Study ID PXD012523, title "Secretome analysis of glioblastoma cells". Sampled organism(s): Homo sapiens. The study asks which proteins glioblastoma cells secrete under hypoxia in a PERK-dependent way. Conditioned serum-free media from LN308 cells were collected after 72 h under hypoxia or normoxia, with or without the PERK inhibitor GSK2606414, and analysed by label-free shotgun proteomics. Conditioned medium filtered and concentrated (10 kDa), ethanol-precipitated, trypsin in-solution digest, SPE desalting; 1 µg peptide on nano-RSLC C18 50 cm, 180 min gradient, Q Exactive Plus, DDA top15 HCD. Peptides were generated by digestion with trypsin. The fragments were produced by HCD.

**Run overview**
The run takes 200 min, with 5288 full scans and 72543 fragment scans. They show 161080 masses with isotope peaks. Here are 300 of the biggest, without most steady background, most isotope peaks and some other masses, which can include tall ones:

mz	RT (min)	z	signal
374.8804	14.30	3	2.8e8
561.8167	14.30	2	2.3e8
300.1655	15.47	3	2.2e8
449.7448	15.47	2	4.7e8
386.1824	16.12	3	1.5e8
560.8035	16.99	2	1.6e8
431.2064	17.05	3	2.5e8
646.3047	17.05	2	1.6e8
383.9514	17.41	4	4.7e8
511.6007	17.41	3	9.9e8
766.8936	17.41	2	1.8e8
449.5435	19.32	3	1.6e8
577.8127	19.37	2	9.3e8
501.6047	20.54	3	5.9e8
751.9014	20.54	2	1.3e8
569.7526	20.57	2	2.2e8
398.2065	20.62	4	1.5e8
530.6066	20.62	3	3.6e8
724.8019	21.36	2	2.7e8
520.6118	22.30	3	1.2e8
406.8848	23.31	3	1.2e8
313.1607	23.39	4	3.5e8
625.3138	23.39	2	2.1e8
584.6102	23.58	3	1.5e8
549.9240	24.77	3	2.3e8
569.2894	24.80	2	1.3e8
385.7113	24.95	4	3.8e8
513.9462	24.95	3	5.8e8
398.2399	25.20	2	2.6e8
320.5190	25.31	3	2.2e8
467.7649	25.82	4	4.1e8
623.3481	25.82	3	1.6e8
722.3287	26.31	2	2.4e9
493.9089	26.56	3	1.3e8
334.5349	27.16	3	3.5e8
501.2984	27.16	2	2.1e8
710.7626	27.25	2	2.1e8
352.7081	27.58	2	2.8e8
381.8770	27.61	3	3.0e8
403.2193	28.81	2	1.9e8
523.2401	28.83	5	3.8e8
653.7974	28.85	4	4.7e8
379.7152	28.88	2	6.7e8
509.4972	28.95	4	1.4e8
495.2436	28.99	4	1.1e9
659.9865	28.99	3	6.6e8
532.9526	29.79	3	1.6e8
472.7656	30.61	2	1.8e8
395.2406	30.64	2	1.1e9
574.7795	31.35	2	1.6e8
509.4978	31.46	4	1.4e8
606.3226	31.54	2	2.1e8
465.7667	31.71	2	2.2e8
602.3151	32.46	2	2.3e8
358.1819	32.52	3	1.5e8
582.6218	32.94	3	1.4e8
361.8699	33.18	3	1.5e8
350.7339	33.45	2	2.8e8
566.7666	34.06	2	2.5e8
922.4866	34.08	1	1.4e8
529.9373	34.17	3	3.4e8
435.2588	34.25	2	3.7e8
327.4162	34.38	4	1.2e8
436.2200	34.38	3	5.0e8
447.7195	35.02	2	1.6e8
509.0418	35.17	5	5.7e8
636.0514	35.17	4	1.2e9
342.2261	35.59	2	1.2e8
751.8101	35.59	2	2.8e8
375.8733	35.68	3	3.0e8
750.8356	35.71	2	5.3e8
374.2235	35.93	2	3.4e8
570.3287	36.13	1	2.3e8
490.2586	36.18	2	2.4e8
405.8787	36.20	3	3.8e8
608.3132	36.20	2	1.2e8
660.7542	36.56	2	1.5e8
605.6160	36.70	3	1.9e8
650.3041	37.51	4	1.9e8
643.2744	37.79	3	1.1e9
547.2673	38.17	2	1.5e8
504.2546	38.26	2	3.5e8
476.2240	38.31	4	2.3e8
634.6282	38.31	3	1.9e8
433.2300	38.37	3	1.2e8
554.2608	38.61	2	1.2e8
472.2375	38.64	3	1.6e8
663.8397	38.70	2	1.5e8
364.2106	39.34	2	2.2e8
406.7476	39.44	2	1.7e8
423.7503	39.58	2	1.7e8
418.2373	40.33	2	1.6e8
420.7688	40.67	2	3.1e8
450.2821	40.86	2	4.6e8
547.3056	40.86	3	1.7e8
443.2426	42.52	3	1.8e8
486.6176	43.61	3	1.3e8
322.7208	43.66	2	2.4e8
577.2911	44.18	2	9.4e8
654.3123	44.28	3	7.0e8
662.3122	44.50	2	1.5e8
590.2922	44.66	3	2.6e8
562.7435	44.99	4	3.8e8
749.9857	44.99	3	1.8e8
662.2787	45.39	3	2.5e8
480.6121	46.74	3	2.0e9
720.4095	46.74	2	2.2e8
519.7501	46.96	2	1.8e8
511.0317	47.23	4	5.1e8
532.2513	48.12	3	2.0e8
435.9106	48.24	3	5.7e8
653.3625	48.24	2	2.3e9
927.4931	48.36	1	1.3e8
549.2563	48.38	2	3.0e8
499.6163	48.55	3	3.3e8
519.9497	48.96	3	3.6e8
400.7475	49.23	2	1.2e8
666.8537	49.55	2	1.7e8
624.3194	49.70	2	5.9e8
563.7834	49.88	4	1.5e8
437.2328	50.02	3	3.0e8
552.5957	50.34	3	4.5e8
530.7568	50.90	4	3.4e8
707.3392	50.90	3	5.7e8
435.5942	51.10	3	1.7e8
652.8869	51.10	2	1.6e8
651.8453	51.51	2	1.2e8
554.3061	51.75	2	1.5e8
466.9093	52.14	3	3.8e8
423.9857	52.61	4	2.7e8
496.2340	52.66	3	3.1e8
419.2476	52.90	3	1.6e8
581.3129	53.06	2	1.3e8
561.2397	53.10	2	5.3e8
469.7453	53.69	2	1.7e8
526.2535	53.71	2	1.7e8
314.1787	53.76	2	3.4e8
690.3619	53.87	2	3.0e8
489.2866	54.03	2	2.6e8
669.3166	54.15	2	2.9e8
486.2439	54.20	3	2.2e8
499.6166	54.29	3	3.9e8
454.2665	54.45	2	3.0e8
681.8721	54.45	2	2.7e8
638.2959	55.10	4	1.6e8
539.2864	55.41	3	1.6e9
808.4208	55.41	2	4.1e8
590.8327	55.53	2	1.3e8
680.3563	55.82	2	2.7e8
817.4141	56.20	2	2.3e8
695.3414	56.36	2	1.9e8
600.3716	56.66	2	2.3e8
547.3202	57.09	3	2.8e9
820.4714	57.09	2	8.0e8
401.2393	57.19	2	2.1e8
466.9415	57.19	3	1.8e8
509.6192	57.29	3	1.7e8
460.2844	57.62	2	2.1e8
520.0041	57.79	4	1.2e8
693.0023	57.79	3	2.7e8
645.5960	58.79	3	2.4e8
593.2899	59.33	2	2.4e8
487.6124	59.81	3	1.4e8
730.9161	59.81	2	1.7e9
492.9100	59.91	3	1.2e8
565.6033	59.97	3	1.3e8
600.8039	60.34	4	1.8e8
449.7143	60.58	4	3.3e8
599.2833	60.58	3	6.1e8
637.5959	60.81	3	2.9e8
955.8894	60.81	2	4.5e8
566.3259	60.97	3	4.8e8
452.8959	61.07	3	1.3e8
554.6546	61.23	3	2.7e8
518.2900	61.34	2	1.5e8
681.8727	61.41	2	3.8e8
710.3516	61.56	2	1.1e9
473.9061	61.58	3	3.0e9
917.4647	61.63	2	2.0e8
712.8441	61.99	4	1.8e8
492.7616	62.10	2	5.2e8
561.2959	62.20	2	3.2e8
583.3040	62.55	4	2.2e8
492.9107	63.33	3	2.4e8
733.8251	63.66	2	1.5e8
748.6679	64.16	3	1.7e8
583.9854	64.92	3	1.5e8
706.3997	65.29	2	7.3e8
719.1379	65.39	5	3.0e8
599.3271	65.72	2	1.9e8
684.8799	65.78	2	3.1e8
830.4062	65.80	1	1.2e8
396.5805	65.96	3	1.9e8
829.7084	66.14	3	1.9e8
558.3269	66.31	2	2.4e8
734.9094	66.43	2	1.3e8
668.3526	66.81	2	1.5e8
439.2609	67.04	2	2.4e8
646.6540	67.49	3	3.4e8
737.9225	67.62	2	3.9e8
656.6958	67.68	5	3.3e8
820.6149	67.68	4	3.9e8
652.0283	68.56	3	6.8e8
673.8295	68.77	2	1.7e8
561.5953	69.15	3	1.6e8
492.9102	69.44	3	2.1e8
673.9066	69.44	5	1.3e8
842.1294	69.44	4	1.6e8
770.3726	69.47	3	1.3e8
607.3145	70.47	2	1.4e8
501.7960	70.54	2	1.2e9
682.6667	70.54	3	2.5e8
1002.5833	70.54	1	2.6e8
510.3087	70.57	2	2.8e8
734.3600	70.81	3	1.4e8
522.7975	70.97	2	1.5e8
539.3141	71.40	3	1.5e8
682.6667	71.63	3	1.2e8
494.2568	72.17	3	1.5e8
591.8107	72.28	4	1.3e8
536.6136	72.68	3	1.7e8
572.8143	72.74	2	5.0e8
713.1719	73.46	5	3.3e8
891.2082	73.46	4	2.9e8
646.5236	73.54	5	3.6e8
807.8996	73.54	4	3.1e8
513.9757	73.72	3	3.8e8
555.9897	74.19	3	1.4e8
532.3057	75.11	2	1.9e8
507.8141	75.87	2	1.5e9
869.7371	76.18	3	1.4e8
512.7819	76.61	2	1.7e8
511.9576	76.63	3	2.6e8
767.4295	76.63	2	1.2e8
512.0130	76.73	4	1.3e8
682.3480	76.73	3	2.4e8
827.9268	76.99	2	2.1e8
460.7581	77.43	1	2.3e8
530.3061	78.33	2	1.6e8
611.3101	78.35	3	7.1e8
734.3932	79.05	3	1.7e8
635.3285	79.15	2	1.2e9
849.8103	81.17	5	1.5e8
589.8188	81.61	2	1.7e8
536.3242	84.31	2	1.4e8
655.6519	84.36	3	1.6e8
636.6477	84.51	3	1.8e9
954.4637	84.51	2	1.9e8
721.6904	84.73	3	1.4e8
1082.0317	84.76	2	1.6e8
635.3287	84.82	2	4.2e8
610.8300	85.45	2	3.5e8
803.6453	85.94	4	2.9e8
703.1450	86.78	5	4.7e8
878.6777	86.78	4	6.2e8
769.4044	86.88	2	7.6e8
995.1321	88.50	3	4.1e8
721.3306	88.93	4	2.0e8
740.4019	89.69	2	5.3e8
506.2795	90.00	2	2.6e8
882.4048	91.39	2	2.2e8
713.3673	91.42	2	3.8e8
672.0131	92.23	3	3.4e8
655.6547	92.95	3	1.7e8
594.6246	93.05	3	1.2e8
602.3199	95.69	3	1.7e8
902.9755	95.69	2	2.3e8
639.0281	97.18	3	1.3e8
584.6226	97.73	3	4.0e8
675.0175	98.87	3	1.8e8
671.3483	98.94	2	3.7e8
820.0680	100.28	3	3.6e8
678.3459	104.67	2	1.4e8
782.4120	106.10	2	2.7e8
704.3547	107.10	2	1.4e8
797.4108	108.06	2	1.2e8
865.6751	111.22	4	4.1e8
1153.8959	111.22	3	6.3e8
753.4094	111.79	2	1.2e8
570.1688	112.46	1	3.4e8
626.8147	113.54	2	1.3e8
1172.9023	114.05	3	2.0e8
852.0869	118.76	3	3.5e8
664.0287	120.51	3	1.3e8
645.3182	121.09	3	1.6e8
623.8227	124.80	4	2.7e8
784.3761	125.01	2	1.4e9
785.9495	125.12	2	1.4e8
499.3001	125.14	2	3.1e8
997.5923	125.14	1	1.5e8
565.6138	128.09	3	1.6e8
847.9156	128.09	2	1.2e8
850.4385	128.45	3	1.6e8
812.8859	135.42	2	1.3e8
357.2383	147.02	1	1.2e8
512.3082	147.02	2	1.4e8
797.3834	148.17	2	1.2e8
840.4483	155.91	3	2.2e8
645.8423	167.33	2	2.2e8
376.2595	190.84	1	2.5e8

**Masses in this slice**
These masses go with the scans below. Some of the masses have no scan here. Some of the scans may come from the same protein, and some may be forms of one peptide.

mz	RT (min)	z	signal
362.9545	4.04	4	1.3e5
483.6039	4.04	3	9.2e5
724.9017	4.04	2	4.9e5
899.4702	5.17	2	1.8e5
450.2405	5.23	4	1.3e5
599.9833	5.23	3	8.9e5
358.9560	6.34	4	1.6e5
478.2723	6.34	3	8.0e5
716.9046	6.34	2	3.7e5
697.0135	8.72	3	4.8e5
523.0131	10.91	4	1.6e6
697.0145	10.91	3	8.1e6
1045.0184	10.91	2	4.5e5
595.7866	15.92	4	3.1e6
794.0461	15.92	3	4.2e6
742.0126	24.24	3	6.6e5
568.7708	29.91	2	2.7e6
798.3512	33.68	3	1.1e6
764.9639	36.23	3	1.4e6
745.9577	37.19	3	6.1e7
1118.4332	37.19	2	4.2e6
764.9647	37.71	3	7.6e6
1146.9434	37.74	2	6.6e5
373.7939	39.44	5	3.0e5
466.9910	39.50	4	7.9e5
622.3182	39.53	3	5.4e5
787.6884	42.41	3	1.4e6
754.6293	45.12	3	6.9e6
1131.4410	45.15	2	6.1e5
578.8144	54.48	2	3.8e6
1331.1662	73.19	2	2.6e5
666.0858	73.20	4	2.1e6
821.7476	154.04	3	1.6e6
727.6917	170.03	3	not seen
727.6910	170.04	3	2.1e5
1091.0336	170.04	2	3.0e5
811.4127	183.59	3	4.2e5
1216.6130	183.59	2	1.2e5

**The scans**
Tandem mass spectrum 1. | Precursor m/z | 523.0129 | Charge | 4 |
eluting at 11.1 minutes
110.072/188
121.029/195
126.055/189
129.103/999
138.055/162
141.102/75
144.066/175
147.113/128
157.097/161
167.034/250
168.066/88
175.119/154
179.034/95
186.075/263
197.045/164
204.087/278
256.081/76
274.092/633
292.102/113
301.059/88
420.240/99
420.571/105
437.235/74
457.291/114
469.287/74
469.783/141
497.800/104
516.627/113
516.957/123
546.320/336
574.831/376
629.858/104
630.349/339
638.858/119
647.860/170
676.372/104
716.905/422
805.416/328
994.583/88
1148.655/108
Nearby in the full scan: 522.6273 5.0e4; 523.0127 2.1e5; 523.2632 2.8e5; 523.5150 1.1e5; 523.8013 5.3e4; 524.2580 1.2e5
Fragment assignments: a2 (129.10), HexNAc fragment (138.06), HexNAc fragment (144.07), b2 (157.10), HexNAc-2H2O (168.07), y1 (175.12), HexNAc-H2O (186.08), HexNAc (204.09), NeuAc-H2O (274.09), NeuAc (292.10), b14+++ (420.24), b14+++ 13C (420.57), y4 (457.29), y10++ (497.80), y11++ (546.32), y12++ (574.83), b14++ (629.86), y13-NH3++ (630.35), y13++ (638.86), Y0++ (716.91), y10 (994.58), y12 (1148.66)
Call: GVQGPPGPT(O-HexNAc1Hex1NeuAc1)GKPGKR - strong, 90%
Source protein: Collagen alpha-1(XI) chain (COL11A1, P12107)

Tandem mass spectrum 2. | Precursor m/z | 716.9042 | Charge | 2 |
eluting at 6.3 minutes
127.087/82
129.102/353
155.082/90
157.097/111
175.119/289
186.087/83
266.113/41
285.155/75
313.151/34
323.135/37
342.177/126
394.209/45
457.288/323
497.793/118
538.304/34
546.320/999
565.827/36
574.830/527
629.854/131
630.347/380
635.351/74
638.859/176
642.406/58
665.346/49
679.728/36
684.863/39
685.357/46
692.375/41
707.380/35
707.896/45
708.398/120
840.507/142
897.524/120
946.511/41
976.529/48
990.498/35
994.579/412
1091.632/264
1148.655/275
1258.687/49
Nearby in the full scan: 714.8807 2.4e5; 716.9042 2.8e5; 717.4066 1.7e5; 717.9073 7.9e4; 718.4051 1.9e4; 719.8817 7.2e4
Fragment assignments: GP-CO internal (127.09), a2 (129.10), GP internal (155.08), b2 (157.10), y1 (175.12), QG internal (186.09), b3 (285.16), GPTG internal (313.15), b4 (342.18), y4 (457.29), y10++ (497.79), y11++ (546.32), y12-H2O++ (565.83), y12++ (574.83), b14++ (629.85), y13-NH3++ (630.35), y13++ (638.86), y6 (642.41), precursor-H2O++ (707.90), y8 (840.51), y9 (897.52), b11 (976.53), y10 (994.58), y11 (1091.63), y12 (1148.66), b14 (1258.69)
Call: GVQGPPGPTGKPGKR - very strong, 99%
Source protein: Collagen alpha-1(XI) chain (COL11A1, P12107)

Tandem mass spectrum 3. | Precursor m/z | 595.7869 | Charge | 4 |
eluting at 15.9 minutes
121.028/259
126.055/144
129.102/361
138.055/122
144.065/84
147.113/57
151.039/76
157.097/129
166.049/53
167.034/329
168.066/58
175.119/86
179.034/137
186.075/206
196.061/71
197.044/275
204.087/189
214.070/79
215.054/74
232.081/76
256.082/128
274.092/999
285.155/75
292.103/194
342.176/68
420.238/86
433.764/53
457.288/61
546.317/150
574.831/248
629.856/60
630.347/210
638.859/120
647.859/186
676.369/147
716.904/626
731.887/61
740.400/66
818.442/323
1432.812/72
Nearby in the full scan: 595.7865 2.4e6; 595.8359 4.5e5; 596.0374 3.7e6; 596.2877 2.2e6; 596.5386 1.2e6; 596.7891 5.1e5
Fragment assignments: -
Call: unassigned

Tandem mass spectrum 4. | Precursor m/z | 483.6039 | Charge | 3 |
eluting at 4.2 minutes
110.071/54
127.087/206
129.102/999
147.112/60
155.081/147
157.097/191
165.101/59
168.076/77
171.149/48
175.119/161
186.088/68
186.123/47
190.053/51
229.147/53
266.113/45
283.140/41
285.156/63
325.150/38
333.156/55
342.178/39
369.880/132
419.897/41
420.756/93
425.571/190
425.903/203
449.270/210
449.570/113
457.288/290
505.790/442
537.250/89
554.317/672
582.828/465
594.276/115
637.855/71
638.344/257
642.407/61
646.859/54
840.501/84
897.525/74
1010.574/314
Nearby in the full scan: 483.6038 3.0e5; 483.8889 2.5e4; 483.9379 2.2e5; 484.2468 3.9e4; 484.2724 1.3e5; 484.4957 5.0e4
Relative to scan 2, this peptide measures about 16.00 Da heavier. The peaks in common include scan 2's b2, b3, b4, y1, y4, y6, y8 and y9. Shifted by that mass, divided by the ion's charge: that scan's y10 to 1010.57, y10++ to 505.79, y11++ to 554.32, y12++ to 582.83, y13++ to 646.86.
Fragment assignments: GP-CO internal (127.09), a2 (129.10), GP internal (155.08), b2 (157.10), y1 (175.12), QG internal (186.09), GK internal (186.12), y4++ (229.15), QGP internal (283.14), b3 (285.16), b4-NH3 (325.15), b4 (342.18), y8++ (420.76), y9++ (449.27), y4 (457.29), y10++ (505.79), y11++ (554.32), y12++ (582.83), y13-NH3++ (638.34), y6 (642.41), y13++ (646.86), y8 (840.50), y9 (897.53), y10 (1010.57)
Call: GVQGPP(ox)GPTGKPGKR - strong, 90%
Source protein: Collagen alpha-1(XI) chain (COL11A1, P12107)

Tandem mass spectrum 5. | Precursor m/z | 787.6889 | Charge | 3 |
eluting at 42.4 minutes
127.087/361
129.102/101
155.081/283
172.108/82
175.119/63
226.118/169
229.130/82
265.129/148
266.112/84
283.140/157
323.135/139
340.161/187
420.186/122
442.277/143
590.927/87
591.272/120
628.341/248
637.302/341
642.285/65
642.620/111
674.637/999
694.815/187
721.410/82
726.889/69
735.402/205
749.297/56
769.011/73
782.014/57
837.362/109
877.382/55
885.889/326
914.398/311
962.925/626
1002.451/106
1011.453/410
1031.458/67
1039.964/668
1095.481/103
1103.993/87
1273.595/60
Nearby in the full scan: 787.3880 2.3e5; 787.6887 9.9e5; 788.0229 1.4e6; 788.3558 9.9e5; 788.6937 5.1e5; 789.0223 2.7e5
Fragment assignments: a2 (127.09), b2 (155.08), y1 (175.12), PQ internal (226.12), b3-H2O (265.13), b3-NH3 (266.11), b3 (283.14), b4-NH3 (323.14), b4 (340.16), b5-NH3 (420.19), y4 (442.28), y6 (628.34), y12++ (637.30), y13++ (694.82), precursor-NH3+++ (782.01), y16++ (837.36), y17-NH3++ (877.38), y17++ (885.89), y18++ (914.40), y19++ (962.93), y20-H2O++ (1002.45), y20++ (1011.45), y21-NH3++ (1031.46), y21++ (1039.96), y22-NH3++ (1095.48), y22++ (1103.99), y12 (1273.60)
Call: GPQGPPGPP(ox)GDDGMRGEDGEIGPR - very strong, 98%
Source protein: Collagen alpha-1(XI) chain (COL11A1, P12107)

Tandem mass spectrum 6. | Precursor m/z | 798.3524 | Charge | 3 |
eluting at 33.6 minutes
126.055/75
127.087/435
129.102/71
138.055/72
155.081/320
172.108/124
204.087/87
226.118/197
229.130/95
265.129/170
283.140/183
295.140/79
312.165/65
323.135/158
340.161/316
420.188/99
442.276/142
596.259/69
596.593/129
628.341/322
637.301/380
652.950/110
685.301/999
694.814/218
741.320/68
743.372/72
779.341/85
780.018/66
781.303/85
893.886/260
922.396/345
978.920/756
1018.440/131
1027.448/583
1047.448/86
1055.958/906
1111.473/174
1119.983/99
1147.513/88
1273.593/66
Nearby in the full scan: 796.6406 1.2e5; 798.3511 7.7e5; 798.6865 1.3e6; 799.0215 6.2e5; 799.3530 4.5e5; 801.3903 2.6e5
Fragment assignments: a2 (127.09), b2 (155.08), PQ internal (226.12), b3-H2O (265.13), b3 (283.14), y3-NH3 (312.17), b4-NH3 (323.14), b4 (340.16), b5-NH3 (420.19), y4 (442.28), y6 (628.34), y12++ (637.30), y13++ (694.81), y7 (743.37), y23+++ (779.34), y17++ (893.89), y18++ (922.40), y19++ (978.92), y20-H2O++ (1018.44), y20++ (1027.45), y21-NH3++ (1047.45), y21++ (1055.96), y22-NH3++ (1111.47), y22++ (1119.98), y12 (1273.59)
Call: GPQGPP(ox)GP(ox)P(ox)GDDGMRGEDGEIGPR - weak, 40%; or anything else - weak, 60%
Source protein: Collagen alpha-1(XI) chain (COL11A1, P12107), if the peptide is right

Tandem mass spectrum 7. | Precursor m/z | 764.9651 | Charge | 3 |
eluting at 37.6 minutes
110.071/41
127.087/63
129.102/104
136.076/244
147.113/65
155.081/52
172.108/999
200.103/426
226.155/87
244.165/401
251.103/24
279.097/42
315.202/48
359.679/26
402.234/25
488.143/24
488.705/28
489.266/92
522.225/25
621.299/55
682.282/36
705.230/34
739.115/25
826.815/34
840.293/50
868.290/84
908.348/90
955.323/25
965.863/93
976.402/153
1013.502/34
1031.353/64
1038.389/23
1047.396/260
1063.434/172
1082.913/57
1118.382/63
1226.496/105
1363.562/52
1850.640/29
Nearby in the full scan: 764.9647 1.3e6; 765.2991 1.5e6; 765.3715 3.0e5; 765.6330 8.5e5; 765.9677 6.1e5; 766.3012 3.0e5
Fragment assignments: imm H (110.07), y1-H2O (129.10), imm Y (136.08), y1 (147.11), a2 (172.11), b2 (200.10), y2-H2O (226.16), y2 (244.17), YS internal (251.10), YD internal (279.10), y3 (315.20), y4 (402.23), PDC(cam)D internal (488.14), y9++ (488.71), y5 (489.27), y12++ (682.28), y14++ (826.82), y15++ (908.35), y16++ (965.86), y9 (976.40), y17-H2O++ (1038.39), y17++ (1047.40), y10 (1063.43), y18++ (1082.91), y11 (1226.50), y12 (1363.56)
Call: (cam)-AAYDYC(cam)EHYSPDC(cam)DSSAPK - strong, 85%; or anything else - very weak, 15%
Source protein: Collagen alpha-1(XI) chain (COL11A1, P12107)

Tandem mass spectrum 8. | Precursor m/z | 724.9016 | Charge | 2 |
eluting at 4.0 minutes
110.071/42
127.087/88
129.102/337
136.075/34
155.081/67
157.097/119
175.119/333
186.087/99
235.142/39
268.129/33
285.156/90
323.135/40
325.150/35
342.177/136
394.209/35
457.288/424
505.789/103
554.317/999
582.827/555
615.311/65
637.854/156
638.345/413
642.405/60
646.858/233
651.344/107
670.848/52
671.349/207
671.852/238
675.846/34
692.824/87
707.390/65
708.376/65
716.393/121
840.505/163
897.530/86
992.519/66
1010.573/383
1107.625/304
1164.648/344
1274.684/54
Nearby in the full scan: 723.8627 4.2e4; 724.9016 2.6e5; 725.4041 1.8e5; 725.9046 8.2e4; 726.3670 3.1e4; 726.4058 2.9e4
Same neutral mass as scan 4, in a different charge state and at about the same time. Recurring here: that scan's y6, y8, y9, y10, y10++, y11++, y12++ and y13++.
Fragment assignments: GP-CO internal (127.09), a2 (129.10), GP internal (155.08), b2 (157.10), y1 (175.12), QG internal (186.09), b3-NH3 (268.13), b3 (285.16), b4-NH3 (325.15), b4 (342.18), y4 (457.29), y10++ (505.79), y11++ (554.32), y12++ (582.83), y13-NH3++ (638.35), y6 (642.41), y13++ (646.86), precursor-NH3++ (716.39), y8 (840.51), y9 (897.53), b11 (992.52), y10 (1010.57), y11 (1107.63), y12 (1164.65), b14 (1274.68)
Call: GVQGPP(ox)GPTGKPGKR - strong, 90%
Source protein: Collagen alpha-1(XI) chain (COL11A1, P12107)

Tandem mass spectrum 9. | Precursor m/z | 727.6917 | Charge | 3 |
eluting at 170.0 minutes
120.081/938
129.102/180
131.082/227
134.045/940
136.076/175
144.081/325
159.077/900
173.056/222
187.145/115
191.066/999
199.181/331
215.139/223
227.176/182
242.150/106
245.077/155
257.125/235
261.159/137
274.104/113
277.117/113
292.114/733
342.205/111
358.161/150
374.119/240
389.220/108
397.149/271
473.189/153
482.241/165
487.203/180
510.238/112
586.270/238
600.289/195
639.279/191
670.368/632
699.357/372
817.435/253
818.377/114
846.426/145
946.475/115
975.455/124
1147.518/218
Fragment assignments: imm F (120.08), TG-CO internal (131.08), y1 (134.05), TG internal (159.08), y2-H2O (173.06), IT-CO internal (187.15), y2 (191.07), a2 (199.18), IT internal (215.14), b2 (227.18), IQ internal (242.15), DE internal (245.08), QQ internal (257.13), FL internal (261.16), y3-H2O (274.10), FE internal (277.12), y3 (292.11), b3 (342.21), LDE internal (358.16), DEE internal (374.12), QFL internal (389.22), DEEV internal (473.19), LDEE internal (487.20), b5 (600.29), b6 (699.36), b7 (846.43), b10 (1147.52)
Call: ILDEEVFEGDIQQFLITGD - very strong, 99%
Source protein: Collagen alpha-1(XI) chain (COL11A1, P12107)

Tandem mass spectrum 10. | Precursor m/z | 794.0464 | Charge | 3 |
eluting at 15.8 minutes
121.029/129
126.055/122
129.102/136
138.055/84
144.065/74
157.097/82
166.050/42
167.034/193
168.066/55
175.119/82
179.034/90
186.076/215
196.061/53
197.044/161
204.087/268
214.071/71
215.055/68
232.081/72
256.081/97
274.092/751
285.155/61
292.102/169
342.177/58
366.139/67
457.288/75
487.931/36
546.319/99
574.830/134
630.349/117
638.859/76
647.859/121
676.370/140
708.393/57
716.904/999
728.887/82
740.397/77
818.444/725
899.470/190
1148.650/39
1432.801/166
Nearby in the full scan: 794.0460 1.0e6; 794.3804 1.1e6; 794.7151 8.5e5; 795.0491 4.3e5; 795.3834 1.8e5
Fragment assignments: -
Call: unassigned

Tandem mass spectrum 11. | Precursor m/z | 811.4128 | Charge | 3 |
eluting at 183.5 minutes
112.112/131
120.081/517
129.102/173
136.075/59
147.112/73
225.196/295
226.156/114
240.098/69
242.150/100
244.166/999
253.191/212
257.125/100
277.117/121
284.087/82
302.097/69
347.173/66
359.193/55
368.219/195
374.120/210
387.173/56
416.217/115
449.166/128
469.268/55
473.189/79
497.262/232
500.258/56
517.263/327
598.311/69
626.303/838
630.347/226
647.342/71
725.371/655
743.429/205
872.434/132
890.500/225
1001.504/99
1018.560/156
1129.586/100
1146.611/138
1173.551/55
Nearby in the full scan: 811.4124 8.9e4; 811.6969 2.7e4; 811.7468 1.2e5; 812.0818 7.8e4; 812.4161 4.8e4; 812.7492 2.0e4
Fragment assignments: a1 (112.11), imm F (120.08), y1-H2O (129.10), y1 (147.11), a2 (225.20), y2-H2O (226.16), IQ internal (242.15), y2 (244.17), b2 (253.19), QQ internal (257.13), FE internal (277.12), EGD-H2O internal (284.09), EGD internal (302.10), y3 (359.19), b3 (368.22), DEE internal (374.12), y4 (416.22), FEGD internal (449.17), a4 (469.27), DEEV internal (473.19), b4 (497.26), y5 (517.26), a5 (598.31), b5 (626.30), y6 (630.35), b6 (725.37), y7 (743.43), b7 (872.43), y8 (890.50), y9 (1018.56), y10-NH3 (1129.59), y10 (1146.61)
Call: (+26)-ILDEEVFEGDIQQFLITGDPK - strong, 90%
Source protein: Collagen alpha-1(XI) chain (COL11A1, P12107)

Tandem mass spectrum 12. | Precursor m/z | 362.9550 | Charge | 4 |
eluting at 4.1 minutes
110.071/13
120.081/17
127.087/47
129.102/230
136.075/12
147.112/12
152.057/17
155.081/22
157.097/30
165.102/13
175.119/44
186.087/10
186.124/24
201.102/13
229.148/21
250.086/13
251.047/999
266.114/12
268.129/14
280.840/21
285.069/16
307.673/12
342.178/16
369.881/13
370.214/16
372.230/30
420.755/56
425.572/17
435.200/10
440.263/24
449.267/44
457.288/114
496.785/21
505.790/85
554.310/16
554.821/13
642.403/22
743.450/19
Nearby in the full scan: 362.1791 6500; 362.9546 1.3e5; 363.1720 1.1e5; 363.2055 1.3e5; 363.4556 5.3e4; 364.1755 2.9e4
The same neutral mass as scan 4, at another charge and at about the same time. The peaks in common include scan 4's b4, y1, y4, y4++, y6, y8++, y9++ and y10++.
Fragment assignments: a2 (129.10), b2 (157.10), y1 (175.12), y4++ (229.15), b3-NH3 (268.13), y8+++ (280.84), b4 (342.18), y11+++ (369.88), y11+++ 13C (370.21), y7++ (372.23), y8++ (420.76), y4-NH3 (440.26), y9++ (449.27), y4 (457.29), y10-H2O++ (496.79), y10++ (505.79), y6 (642.40), y7 (743.45)
Call: GVQGPP(ox)GPTGKPGKR - strong, 90%
Source protein: Collagen alpha-1(XI) chain (COL11A1, P12107)

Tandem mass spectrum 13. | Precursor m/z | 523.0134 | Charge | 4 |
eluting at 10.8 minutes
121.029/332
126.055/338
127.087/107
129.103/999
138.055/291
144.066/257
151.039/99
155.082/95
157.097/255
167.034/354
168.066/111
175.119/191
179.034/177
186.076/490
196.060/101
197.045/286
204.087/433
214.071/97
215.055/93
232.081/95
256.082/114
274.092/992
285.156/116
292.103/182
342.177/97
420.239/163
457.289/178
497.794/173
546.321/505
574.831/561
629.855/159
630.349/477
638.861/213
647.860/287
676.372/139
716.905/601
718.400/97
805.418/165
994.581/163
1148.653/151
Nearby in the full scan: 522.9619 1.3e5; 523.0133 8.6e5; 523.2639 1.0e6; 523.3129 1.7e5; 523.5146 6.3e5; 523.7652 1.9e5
Fragment assignments: GP-CO internal (127.09), a2 (129.10), HexNAc fragment (138.06), HexNAc fragment (144.07), GP internal (155.08), b2 (157.10), HexNAc-2H2O (168.07), y1 (175.12), HexNAc-H2O (186.08), HexNAc (204.09), NeuAc-H2O (274.09), b3 (285.16), NeuAc (292.10), b4 (342.18), b14+++ (420.24), y4 (457.29), y10++ (497.79), y11++ (546.32), y12++ (574.83), b14++ (629.86), y13-NH3++ (630.35), y13++ (638.86), Y0++ (716.91), y10 (994.58), y12 (1148.65)
Call: GVQGPPGPT(O-HexNAc1Hex1NeuAc1)GKPGKR - strong, 90%
Source protein: Collagen alpha-1(XI) chain (COL11A1, P12107)

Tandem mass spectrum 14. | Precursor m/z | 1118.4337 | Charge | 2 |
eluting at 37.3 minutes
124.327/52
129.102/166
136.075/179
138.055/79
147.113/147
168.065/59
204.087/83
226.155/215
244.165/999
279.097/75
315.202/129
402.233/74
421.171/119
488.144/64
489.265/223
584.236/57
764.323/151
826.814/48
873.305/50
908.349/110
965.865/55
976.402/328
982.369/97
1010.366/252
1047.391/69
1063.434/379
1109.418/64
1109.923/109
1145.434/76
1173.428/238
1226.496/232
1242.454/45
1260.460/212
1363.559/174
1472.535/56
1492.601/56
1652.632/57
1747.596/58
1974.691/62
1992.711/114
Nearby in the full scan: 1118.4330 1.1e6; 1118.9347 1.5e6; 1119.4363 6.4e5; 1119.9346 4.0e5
Against scan 7, the neutral mass is about 57.02 Da lighter. Shared peaks include scan 7's y9, y10, y11, y12, y14++, y15++, y16++ and y17++.
Fragment assignments: y1-H2O (129.10), imm Y (136.08), y1 (147.11), y2-H2O (226.16), y2 (244.17), YD internal (279.10), y3 (315.20), y4 (402.23), b4 (421.17), PDC(cam)D internal (488.14), y5 (489.27), b5 (584.24), y7 (764.32), y14++ (826.81), b7 (873.31), y15++ (908.35), y16++ (965.87), y9 (976.40), a8 (982.37), b8 (1010.37), y17++ (1047.39), y10 (1063.43), precursor-H2O++ (1109.42), precursor-NH3++ (1109.92), a9 (1145.43), b9 (1173.43), y11 (1226.50), b10-H2O (1242.45), b10 (1260.46), y12 (1363.56), b12 (1472.54), y13 (1492.60), y14 (1652.63), b14 (1747.60), b17-H2O (1974.69), b17 (1992.71)
Call: AAYDYC(cam)EHYSPDC(cam)DSSAPK - very strong, 99%
Source protein: Collagen alpha-1(XI) chain (COL11A1, P12107)

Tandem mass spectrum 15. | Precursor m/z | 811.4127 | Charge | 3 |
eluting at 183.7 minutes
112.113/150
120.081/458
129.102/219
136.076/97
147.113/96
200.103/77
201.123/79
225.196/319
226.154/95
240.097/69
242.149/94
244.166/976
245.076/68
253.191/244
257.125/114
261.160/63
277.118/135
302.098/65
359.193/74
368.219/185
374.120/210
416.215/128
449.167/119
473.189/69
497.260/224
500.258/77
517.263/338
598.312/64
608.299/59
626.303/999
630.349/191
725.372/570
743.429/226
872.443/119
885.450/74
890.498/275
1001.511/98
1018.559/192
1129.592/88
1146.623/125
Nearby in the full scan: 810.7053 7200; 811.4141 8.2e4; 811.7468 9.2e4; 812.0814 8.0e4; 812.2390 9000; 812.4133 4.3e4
Same precursor as scan 11 and at about the same time. The peaks in common include that scan's y3, y4, y5, y6, y7, y8, y9 and y10.
Fragment assignments: a1 (112.11), imm F (120.08), y1-H2O (129.10), y1 (147.11), a2 (225.20), y2-H2O (226.15), IQ internal (242.15), y2 (244.17), DE internal (245.08), b2 (253.19), QQ internal (257.13), FL internal (261.16), FE internal (277.12), EGD internal (302.10), y3 (359.19), b3 (368.22), DEE internal (374.12), y4 (416.22), FEGD internal (449.17), DEEV internal (473.19), b4 (497.26), y5 (517.26), a5 (598.31), b5-H2O (608.30), b5 (626.30), y6 (630.35), b6 (725.37), y7 (743.43), b7 (872.44), y8 (890.50), y9 (1018.56), y10-NH3 (1129.59), y10 (1146.62)
Call: (+26)-ILDEEVFEGDIQQFLITGDPK - strong, 90%
Source protein: Collagen alpha-1(XI) chain (COL11A1, P12107)

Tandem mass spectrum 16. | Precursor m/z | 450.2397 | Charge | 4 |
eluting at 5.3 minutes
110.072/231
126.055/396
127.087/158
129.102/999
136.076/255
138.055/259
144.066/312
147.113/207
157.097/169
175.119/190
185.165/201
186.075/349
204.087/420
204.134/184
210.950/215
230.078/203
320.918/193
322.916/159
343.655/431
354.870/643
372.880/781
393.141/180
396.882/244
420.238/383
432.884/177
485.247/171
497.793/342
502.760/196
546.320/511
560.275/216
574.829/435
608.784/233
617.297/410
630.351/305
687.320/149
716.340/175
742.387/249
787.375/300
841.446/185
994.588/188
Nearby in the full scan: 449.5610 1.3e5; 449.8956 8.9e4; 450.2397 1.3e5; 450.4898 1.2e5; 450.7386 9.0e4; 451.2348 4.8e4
Fragment assignments: -
Call: not identified

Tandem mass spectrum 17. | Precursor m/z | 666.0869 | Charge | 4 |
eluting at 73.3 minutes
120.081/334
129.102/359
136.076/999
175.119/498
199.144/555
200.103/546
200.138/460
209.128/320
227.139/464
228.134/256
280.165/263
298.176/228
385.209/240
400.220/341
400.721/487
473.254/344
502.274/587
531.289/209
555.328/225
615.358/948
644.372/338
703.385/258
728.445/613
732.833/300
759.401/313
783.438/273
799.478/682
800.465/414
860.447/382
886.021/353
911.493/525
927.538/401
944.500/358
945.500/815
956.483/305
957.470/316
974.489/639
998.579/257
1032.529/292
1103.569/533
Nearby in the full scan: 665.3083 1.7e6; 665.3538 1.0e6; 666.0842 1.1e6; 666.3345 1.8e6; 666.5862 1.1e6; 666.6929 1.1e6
Fragment assignments: imm Y (136.08), y1 (175.12), GP(ox)TI internal (385.21), KGP(ox)T internal (400.22), y4 (502.27), y5 (615.36), y6 (728.45), b15++ (732.83), y7 (799.48), y8 (927.54), y9 (998.58)
Call: YGGDGSKGP(ox)TISAQEAQAQAILQQAR - very weak, 30%; or anything else - moderate, 70%
Source protein: Collagen alpha-1(XI) chain (COL11A1, P12107), if the peptide is right

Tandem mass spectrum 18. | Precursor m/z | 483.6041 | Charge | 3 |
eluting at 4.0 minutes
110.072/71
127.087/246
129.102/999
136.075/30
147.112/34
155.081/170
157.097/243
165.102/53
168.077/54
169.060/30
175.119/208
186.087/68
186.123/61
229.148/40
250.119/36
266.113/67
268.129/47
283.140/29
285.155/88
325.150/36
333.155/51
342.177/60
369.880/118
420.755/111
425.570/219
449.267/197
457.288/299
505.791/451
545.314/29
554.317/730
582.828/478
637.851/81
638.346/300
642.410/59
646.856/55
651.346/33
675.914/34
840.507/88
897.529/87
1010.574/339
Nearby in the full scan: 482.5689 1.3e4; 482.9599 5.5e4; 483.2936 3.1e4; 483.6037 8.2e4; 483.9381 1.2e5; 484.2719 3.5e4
Same neutral mass as scan 12, in a different charge state and at about the same time. Shared peaks include scan 12's b4, y1, y4, y4++, y6, y8++, y9++ and y10++.
Fragment assignments: GP-CO internal (127.09), a2 (129.10), GP internal (155.08), b2 (157.10), y1 (175.12), QG internal (186.09), GK internal (186.12), y4++ (229.15), b3-NH3 (268.13), QGP internal (283.14), b3 (285.16), b4-NH3 (325.15), b4 (342.18), y8++ (420.76), y9++ (449.27), y4 (457.29), y10++ (505.79), y11-H2O++ (545.31), y11++ (554.32), y12++ (582.83), b14++ (637.85), y13-NH3++ (638.35), y6 (642.41), y13++ (646.86), y8 (840.51), y9 (897.53), y10 (1010.57)
Call: GVQGPP(ox)GPTGKPGKR - strong, 90%
Source protein: Collagen alpha-1(XI) chain (COL11A1, P12107)

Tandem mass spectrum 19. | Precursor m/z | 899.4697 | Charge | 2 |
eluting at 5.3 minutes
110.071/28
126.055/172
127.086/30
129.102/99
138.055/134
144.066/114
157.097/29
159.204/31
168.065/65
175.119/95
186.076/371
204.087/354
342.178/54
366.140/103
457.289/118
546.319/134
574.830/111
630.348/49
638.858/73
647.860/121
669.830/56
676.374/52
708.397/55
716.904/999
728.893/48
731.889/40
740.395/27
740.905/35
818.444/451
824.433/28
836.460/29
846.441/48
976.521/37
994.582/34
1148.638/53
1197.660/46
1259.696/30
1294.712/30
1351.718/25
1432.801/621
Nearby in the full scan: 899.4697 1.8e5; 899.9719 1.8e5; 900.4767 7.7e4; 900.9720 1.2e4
Fragment assignments: a2 (129.10), HexNAc fragment (138.06), HexNAc fragment (144.07), b2 (157.10), HexNAc-2H2O (168.07), y1 (175.12), HexNAc-H2O (186.08), HexNAc (204.09), b4 (342.18), HexHexNAc (366.14), y4 (457.29), y11++ (546.32), y12++ (574.83), y13-NH3++ (630.35), y13++ (638.86), Y0++ (716.90), Y1++ (818.44), b11 (976.52), y10 (994.58), y13-NH3 (1259.70), Y0 (1432.80)
Call: GVQGPPGPT(O-HexNAc1Hex1)GKPGKR - strong, 90%
Source protein: Collagen alpha-1(XI) chain (COL11A1, P12107)

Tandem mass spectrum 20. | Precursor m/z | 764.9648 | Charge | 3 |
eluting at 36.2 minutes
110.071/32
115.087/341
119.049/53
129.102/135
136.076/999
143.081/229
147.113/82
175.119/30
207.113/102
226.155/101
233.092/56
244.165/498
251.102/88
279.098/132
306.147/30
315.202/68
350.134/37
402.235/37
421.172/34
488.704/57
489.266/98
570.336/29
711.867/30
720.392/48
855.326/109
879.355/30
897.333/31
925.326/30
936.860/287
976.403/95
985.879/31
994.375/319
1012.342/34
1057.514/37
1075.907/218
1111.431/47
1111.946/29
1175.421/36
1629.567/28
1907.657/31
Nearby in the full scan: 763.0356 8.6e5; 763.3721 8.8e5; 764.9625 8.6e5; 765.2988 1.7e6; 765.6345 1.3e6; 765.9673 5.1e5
The same precursor as scan 7. A modification may sit on another residue here, which would move the fragments between the two sites. Shared peaks include that scan's y1, y2, y3, y4, y5, y9 and y9++.
Fragment assignments: imm H (110.07), a2 (115.09), y1-H2O (129.10), imm Y (136.08), b2 (143.08), y1 (147.11), y2-H2O (226.16), YS-H2O internal (233.09), y2 (244.17), YS internal (251.10), YD internal (279.10), b3 (306.15), y3 (315.20), AYD internal (350.13), y4 (402.24), b4 (421.17), y9++ (488.70), y5 (489.27), y14++ (855.33), y8 (879.36), y15++ (936.86), y9 (976.40), y16++ (994.38), y17++ (1075.91), y18++ (1111.43)
Call: AAYDYC(cam)EH(cam)YSPDC(cam)DSSAPK - moderate, 65%; or AAYDYC(cam)E(cam)HYSPDC(cam)DSSAPK - very weak, 5%; or anything else - very weak, 30%
The peaks do not settle the modification site.
Source protein: Collagen alpha-1(XI) chain (COL11A1, P12107), if the peptide is right

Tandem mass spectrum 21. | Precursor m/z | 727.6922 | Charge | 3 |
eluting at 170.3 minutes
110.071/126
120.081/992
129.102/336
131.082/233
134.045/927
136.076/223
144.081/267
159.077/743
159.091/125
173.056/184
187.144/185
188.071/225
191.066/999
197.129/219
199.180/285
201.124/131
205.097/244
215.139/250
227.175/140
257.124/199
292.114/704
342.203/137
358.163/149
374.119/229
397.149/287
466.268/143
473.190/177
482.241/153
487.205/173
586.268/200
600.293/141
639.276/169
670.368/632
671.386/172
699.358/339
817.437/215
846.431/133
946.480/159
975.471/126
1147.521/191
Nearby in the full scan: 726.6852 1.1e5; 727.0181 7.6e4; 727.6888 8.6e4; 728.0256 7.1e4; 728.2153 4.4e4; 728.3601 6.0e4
The same precursor as scan 9 and at about the same time. The peaks in common include that scan's b3, b5, b6, b7, b10, y1, y2 and y3.
Fragment assignments: imm F (120.08), TG-CO internal (131.08), y1 (134.05), TG internal (159.08), y2-H2O (173.06), IT-CO internal (187.14), y2 (191.07), IT-H2O internal (197.13), a2 (199.18), IT internal (215.14), b2 (227.18), QQ internal (257.12), y3 (292.11), b3 (342.20), LDE internal (358.16), DEE internal (374.12), DEEV internal (473.19), LDEE internal (487.21), b5 (600.29), b6 (699.36), b7 (846.43), b8 (975.47), b10 (1147.52)
Call: ILDEEVFEGDIQQFLITGD - very strong, 99%
Source protein: Collagen alpha-1(XI) chain (COL11A1, P12107)

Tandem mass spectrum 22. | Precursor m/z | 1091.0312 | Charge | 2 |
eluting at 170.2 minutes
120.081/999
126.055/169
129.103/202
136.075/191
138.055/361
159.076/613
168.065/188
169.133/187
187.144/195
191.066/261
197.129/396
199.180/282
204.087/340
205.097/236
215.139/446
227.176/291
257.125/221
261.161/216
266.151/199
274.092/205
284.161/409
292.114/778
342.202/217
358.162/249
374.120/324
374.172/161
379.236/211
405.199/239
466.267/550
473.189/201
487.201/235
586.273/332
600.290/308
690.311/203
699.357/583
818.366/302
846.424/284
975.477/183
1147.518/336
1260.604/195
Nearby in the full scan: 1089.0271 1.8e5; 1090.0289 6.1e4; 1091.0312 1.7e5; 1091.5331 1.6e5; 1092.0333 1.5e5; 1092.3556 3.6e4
Same neutral mass as scan 9, in a different charge state and at about the same time. Recurring here: scan 9's b2, b3, b5, b6, b7, b10, y2 and y3.
Fragment assignments: imm F (120.08), y2 (191.07), a2 (199.18), b2 (227.18), y3 (292.11), b3 (342.20), LDE internal (358.16), DEE internal (374.12), y4 (405.20), DEEV internal (473.19), LDEE internal (487.20), b5 (600.29), b6 (699.36), b7 (846.42), b8 (975.48), b10 (1147.52), b11 (1260.60)
Call: ILDEEVFEGDIQQFLITGD - very strong, 99%
Source protein: Collagen alpha-1(XI) chain (COL11A1, P12107)

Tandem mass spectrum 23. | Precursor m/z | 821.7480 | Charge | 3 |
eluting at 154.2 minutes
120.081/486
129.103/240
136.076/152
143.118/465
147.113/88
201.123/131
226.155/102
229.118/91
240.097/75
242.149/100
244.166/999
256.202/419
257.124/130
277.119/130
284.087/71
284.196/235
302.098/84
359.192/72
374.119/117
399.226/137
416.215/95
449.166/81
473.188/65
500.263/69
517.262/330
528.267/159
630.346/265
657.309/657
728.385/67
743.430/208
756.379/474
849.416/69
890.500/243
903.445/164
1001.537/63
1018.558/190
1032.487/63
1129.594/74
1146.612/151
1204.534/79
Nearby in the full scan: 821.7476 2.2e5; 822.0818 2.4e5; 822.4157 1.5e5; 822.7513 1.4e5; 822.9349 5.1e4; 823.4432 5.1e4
Relative to scan 11, the neutral mass is about 31.01 Da heavier. The peaks in common include scan 11's y3, y4, y5, y6, y7, y8, y9 and y10. Moved by the same mass: scan 11's b2 to 284.20, b3 to 399.23, b4 to 528.27, b5 to 657.31, b6 to 756.38.
Fragment assignments: imm F (120.08), y1-H2O (129.10), a1 (143.12), y1 (147.11), LD-CO internal (201.12), y2-H2O (226.16), LD internal (229.12), IQ internal (242.15), y2 (244.17), a2 (256.20), QQ internal (257.12), FE internal (277.12), EGD-H2O internal (284.09), b2 (284.20), EGD internal (302.10), y3 (359.19), DEE internal (374.12), b3 (399.23), y4 (416.22), FEGD internal (449.17), DEEV internal (473.19), y5 (517.26), b4 (528.27), y6 (630.35), b5 (657.31), a6 (728.39), y7 (743.43), b6 (756.38), y8 (890.50), b7 (903.45), y9-NH3 (1001.54), y9 (1018.56), b8 (1032.49), y10-NH3 (1129.59), y10 (1146.61), b10 (1204.53)
Call: (cam)-ILDEEVFEGDIQQFLITGDPK - moderate, 75%; or anything else - very weak, 25%
Source protein: Collagen alpha-1(XI) chain (COL11A1, P12107), if the peptide is right

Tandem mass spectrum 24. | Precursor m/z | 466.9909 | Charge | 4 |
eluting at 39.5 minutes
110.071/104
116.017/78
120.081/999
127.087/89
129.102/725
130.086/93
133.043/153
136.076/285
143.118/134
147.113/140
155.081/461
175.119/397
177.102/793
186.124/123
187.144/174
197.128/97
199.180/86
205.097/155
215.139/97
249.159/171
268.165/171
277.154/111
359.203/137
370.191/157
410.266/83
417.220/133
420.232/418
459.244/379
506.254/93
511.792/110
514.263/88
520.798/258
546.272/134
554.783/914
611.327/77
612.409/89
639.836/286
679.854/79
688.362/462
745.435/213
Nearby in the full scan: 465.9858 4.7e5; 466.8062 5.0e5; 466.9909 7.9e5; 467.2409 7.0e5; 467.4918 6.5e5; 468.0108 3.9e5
Fragment assignments: imm H (110.07), imm F (120.08), PG-CO internal (127.09), PG internal (155.08), y1 (175.12), a2 (177.10), KG internal (186.12), b2 (205.10), GLP internal (268.17), y10+++ (370.19), y7++ (420.23), y13+++ (459.24), y9++ (506.25), y10-NH3++ (546.27), y10++ (554.78), y11++ (611.33), y12++ (639.84), y13-NH3++ (679.85), y13++ (688.36)
Call: GFDGLPGLPGDKGHRGER - strong, 90%
Source protein: Collagen alpha-1(XI) chain (COL11A1, P12107)

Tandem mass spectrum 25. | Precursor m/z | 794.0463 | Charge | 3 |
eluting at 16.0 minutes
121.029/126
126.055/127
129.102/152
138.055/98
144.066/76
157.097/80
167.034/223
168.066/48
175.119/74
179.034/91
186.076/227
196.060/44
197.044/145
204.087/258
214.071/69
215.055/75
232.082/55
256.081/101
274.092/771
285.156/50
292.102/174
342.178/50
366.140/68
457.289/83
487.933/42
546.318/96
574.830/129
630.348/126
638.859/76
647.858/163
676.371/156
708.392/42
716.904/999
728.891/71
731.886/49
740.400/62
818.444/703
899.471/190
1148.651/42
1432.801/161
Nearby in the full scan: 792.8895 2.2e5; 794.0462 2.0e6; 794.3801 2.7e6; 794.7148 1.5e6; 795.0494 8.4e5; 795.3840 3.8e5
Fragment assignments: -
Call: no peptide assigned

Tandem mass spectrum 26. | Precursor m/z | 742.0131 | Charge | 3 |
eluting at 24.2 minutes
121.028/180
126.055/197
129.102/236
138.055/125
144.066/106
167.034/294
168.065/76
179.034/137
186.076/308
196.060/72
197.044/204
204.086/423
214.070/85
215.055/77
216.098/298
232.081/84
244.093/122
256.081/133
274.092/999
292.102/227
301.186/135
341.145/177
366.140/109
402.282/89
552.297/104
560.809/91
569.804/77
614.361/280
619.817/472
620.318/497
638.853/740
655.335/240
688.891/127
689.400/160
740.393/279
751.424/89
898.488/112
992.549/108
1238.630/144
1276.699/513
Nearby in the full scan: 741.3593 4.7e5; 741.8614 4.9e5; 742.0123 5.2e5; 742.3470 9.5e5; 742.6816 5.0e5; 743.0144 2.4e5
Fragment assignments: -
Call: none found

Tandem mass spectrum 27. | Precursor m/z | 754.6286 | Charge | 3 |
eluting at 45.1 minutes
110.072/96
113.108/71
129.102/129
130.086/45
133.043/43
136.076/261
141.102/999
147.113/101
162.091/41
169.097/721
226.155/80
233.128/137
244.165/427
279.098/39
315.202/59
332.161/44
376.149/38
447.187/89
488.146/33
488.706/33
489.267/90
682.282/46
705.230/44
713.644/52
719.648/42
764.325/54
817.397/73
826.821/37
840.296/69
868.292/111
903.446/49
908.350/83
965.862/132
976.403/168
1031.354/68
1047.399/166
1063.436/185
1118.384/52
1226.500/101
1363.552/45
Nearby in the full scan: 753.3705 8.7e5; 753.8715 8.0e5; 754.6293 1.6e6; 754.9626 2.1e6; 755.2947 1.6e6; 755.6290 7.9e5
Against scan 14, this peptide measures about 26.01 Da heavier. Recurring here: that scan's y9, y10, y11, y12, y14++, y15++, y16++ and y17++. Moved by the same mass: scan 14's b4 to 447.19.
Fragment assignments: imm H (110.07), y1-H2O (129.10), y1-NH3 (130.09), imm C(cam) (133.04), imm Y (136.08), a2 (141.10), y1 (147.11), b2 (169.10), y2-H2O (226.16), y2 (244.17), YD internal (279.10), y3 (315.20), b3 (332.16), b4 (447.19), PDC(cam)D internal (488.15), y9++ (488.71), y5 (489.27), y12++ (682.28), y7 (764.33), y14++ (826.82), y15++ (908.35), y16++ (965.86), y9 (976.40), y17++ (1047.40), y10 (1063.44), y11 (1226.50), y12 (1363.55)
Call: (+26)-AAYDYC(cam)EHYSPDC(cam)DSSAPK - strong, 85%; or anything else - very weak, 15%
Source protein: Collagen alpha-1(XI) chain (COL11A1, P12107)

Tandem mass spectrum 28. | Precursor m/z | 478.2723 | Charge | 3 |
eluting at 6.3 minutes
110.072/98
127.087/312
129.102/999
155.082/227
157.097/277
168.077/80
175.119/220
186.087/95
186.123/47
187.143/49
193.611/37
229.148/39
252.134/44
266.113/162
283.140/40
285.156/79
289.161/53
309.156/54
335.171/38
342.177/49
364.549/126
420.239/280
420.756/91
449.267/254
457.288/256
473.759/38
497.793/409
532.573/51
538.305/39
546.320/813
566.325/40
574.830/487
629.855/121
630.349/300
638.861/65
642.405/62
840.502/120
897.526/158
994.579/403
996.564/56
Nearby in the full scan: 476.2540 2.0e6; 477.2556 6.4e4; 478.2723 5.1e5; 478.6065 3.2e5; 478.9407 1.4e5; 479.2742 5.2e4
Same neutral mass as scan 2, at another charge and at about the same time. The peaks in common include that scan's y6, y8, y9, y10, y10++, y11++, y12++ and y13++.
Fragment assignments: GP-CO internal (127.09), a2 (129.10), GP internal (155.08), b2 (157.10), y1 (175.12), QG internal (186.09), GK internal (186.12), y4++ (229.15), GPP internal (252.13), QGP internal (283.14), b3 (285.16), GPPG internal (309.16), b4 (342.18), y8++ (420.76), y9++ (449.27), y4 (457.29), y10++ (497.79), y11++ (546.32), y12++ (574.83), b14++ (629.86), y13-NH3++ (630.35), y13++ (638.86), y6 (642.41), y8 (840.50), y9 (897.53), y10 (994.58)
Call: GVQGPPGPTGKPGKR - very strong, 99%
Source protein: Collagen alpha-1(XI) chain (COL11A1, P12107)

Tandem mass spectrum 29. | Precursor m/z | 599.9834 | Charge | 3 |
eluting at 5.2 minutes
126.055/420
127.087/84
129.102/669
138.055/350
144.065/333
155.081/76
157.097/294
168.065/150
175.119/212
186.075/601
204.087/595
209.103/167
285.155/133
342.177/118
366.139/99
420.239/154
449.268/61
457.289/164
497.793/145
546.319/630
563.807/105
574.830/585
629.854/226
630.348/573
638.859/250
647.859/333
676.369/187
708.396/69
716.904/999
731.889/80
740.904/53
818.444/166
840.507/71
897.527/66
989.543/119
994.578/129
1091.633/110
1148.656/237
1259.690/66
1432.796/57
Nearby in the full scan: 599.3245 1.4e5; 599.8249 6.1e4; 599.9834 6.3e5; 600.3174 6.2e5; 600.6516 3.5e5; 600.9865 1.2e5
Fragment assignments: GP-CO internal (127.09), a2 (129.10), HexNAc fragment (138.06), HexNAc fragment (144.07), GP internal (155.08), b2 (157.10), HexNAc-2H2O (168.07), y1 (175.12), HexNAc-H2O (186.08), HexNAc (204.09), b3 (285.16), b4 (342.18), HexHexNAc (366.14), y9++ (449.27), y4 (457.29), y10++ (497.79), y11++ (546.32), y12++ (574.83), b14++ (629.85), y13-NH3++ (630.35), y13++ (638.86), Y0++ (716.90), Y1++ (818.44), y8 (840.51), y9 (897.53), y10 (994.58), y11 (1091.63), y12 (1148.66), y13-NH3 (1259.69), Y0 (1432.80)
Call: GVQGPPGPT(O-HexNAc1Hex1)GKPGKR - strong, 90%
Source protein: Collagen alpha-1(XI) chain (COL11A1, P12107)

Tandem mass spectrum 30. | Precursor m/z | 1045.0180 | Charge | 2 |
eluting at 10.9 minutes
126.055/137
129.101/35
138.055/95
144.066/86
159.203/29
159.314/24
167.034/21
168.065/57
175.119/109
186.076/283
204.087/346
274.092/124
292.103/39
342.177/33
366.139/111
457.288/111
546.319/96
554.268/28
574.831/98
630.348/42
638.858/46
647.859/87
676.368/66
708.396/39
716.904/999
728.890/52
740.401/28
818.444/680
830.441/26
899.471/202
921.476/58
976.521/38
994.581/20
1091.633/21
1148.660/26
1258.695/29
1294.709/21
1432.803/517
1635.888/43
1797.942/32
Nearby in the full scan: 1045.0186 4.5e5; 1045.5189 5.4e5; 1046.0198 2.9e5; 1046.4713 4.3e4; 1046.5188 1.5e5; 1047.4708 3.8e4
Fragment assignments: a2 (129.10), HexNAc fragment (138.06), HexNAc fragment (144.07), HexNAc-2H2O (168.07), y1 (175.12), HexNAc-H2O (186.08), HexNAc (204.09), NeuAc-H2O (274.09), NeuAc (292.10), b4 (342.18), HexHexNAc (366.14), y4 (457.29), y11++ (546.32), y12++ (574.83), y13-NH3++ (630.35), y13++ (638.86), Y0++ (716.90), Y1++ (818.44), b11 (976.52), y10 (994.58), y11 (1091.63), y12 (1148.66), b14 (1258.70), Y0 (1432.80), Y1 (1635.89)
Call: GVQGPPGPT(O-HexNAc1Hex1NeuAc1)GKPGKR - strong, 90%
Source protein: Collagen alpha-1(XI) chain (COL11A1, P12107)

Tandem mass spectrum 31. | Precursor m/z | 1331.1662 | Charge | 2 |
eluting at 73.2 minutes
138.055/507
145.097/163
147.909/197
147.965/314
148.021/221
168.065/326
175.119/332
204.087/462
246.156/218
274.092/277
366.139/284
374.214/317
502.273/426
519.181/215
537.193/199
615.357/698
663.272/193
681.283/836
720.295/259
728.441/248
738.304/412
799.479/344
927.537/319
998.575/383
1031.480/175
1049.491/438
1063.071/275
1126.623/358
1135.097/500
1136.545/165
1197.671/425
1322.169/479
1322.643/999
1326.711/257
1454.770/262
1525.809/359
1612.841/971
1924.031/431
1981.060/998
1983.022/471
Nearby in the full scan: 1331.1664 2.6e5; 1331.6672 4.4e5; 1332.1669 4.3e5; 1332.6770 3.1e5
Fragment assignments: -
Call: no peptide assigned

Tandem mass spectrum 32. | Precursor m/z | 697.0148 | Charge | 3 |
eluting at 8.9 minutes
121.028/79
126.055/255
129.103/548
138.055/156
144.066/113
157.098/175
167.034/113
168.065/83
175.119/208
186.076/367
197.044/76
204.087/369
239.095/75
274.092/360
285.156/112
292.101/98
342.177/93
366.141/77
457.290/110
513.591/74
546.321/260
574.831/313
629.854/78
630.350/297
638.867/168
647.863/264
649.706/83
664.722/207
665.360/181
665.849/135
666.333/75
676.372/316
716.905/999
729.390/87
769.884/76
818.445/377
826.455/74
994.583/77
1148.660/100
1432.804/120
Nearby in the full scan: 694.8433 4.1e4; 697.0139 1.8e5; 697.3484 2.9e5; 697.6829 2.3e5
Fragment assignments: a2 (129.10), HexNAc fragment (138.06), HexNAc fragment (144.07), b2 (157.10), HexNAc-2H2O (168.07), y1 (175.12), HexNAc-H2O (186.08), HexNAc (204.09), NeuAc-H2O (274.09), b3 (285.16), NeuAc (292.10), b4 (342.18), HexHexNAc (366.14), y4 (457.29), y11++ (546.32), y12++ (574.83), b14++ (629.85), y13-NH3++ (630.35), y13++ (638.87), Y0++ (716.91), Y1++ (818.45), y10 (994.58), y12 (1148.66), Y0 (1432.80)
Call: GVQGPPGPT(O-HexNAc1Hex1NeuAc1)GKPGKR - strong, 90%
Source protein: Collagen alpha-1(XI) chain (COL11A1, P12107)

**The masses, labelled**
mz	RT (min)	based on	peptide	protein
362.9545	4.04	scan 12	GVQGPP(ox)GPTGKPGKR	COL11A1
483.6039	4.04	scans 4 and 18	GVQGPP(ox)GPTGKPGKR	COL11A1
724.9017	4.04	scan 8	GVQGPP(ox)GPTGKPGKR	COL11A1
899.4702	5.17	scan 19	GVQGPPGPT(O-HexNAc1Hex1)GKPGKR	COL11A1
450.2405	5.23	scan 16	unknown	-
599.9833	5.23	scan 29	GVQGPPGPT(O-HexNAc1Hex1)GKPGKR	COL11A1
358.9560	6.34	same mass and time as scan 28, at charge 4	GVQGPPGPTGKPGKR	COL11A1
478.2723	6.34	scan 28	GVQGPPGPTGKPGKR	COL11A1
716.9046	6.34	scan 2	GVQGPPGPTGKPGKR	COL11A1
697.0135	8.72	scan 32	GVQGPPGPT(O-HexNAc1Hex1NeuAc1)GKPGKR	COL11A1
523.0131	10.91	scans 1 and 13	GVQGPPGPT(O-HexNAc1Hex1NeuAc1)GKPGKR	COL11A1
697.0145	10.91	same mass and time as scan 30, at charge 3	GVQGPPGPT(O-HexNAc1Hex1NeuAc1)GKPGKR	COL11A1
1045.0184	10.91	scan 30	GVQGPPGPT(O-HexNAc1Hex1NeuAc1)GKPGKR	COL11A1
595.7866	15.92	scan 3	unknown	-
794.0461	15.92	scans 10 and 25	unknown	-
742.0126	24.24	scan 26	unknown	-
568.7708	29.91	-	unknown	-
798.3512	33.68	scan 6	GPQGPP(ox)GP(ox)P(ox)GDDGMRGEDGEIGPR (only a guess)	COL11A1, if the peptide is right
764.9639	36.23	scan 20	AAYDYC(cam)EH(cam)YSPDC(cam)DSSAPK (uncertain)	COL11A1, if the peptide is right
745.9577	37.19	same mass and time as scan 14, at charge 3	AAYDYC(cam)EHYSPDC(cam)DSSAPK	COL11A1
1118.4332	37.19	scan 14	AAYDYC(cam)EHYSPDC(cam)DSSAPK	COL11A1
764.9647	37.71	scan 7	(cam)-AAYDYC(cam)EHYSPDC(cam)DSSAPK	COL11A1
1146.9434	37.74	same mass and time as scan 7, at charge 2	(cam)-AAYDYC(cam)EHYSPDC(cam)DSSAPK	COL11A1
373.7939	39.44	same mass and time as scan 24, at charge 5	GFDGLPGLPGDKGHRGER	COL11A1
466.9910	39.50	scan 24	GFDGLPGLPGDKGHRGER	COL11A1
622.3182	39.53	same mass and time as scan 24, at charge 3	GFDGLPGLPGDKGHRGER	COL11A1
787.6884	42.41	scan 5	GPQGPPGPP(ox)GDDGMRGEDGEIGPR	COL11A1
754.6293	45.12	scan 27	(+26)-AAYDYC(cam)EHYSPDC(cam)DSSAPK	COL11A1
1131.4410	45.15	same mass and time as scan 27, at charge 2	(+26)-AAYDYC(cam)EHYSPDC(cam)DSSAPK	COL11A1
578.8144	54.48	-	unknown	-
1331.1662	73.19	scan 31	unknown	-
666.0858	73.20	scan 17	YGGDGSKGP(ox)TISAQEAQAQAILQQAR (only a guess)	COL11A1, if the peptide is right
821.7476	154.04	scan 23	(cam)-ILDEEVFEGDIQQFLITGDPK (uncertain)	COL11A1, if the peptide is right
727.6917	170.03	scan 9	ILDEEVFEGDIQQFLITGD	COL11A1
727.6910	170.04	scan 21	ILDEEVFEGDIQQFLITGD	COL11A1
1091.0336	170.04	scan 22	ILDEEVFEGDIQQFLITGD	COL11A1
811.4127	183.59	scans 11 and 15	(+26)-ILDEEVFEGDIQQFLITGDPK	COL11A1
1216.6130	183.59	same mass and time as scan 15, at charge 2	(+26)-ILDEEVFEGDIQQFLITGDPK	COL11A1

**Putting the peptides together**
- Scans 1, 2, 4, 5, 7, 8, 9, 11, 12, 13, 14, 15, 18, 19, 21, 22, 24, 27, 28, 29, 30 and 32: 6 peptides of Collagen alpha-1(XI) chain (COL11A1, P12107). These scans cover residues 210-249, 565-579 and 601-642 of its 1806 residues. Scans 6, 17, 20 and 23 may belong here too.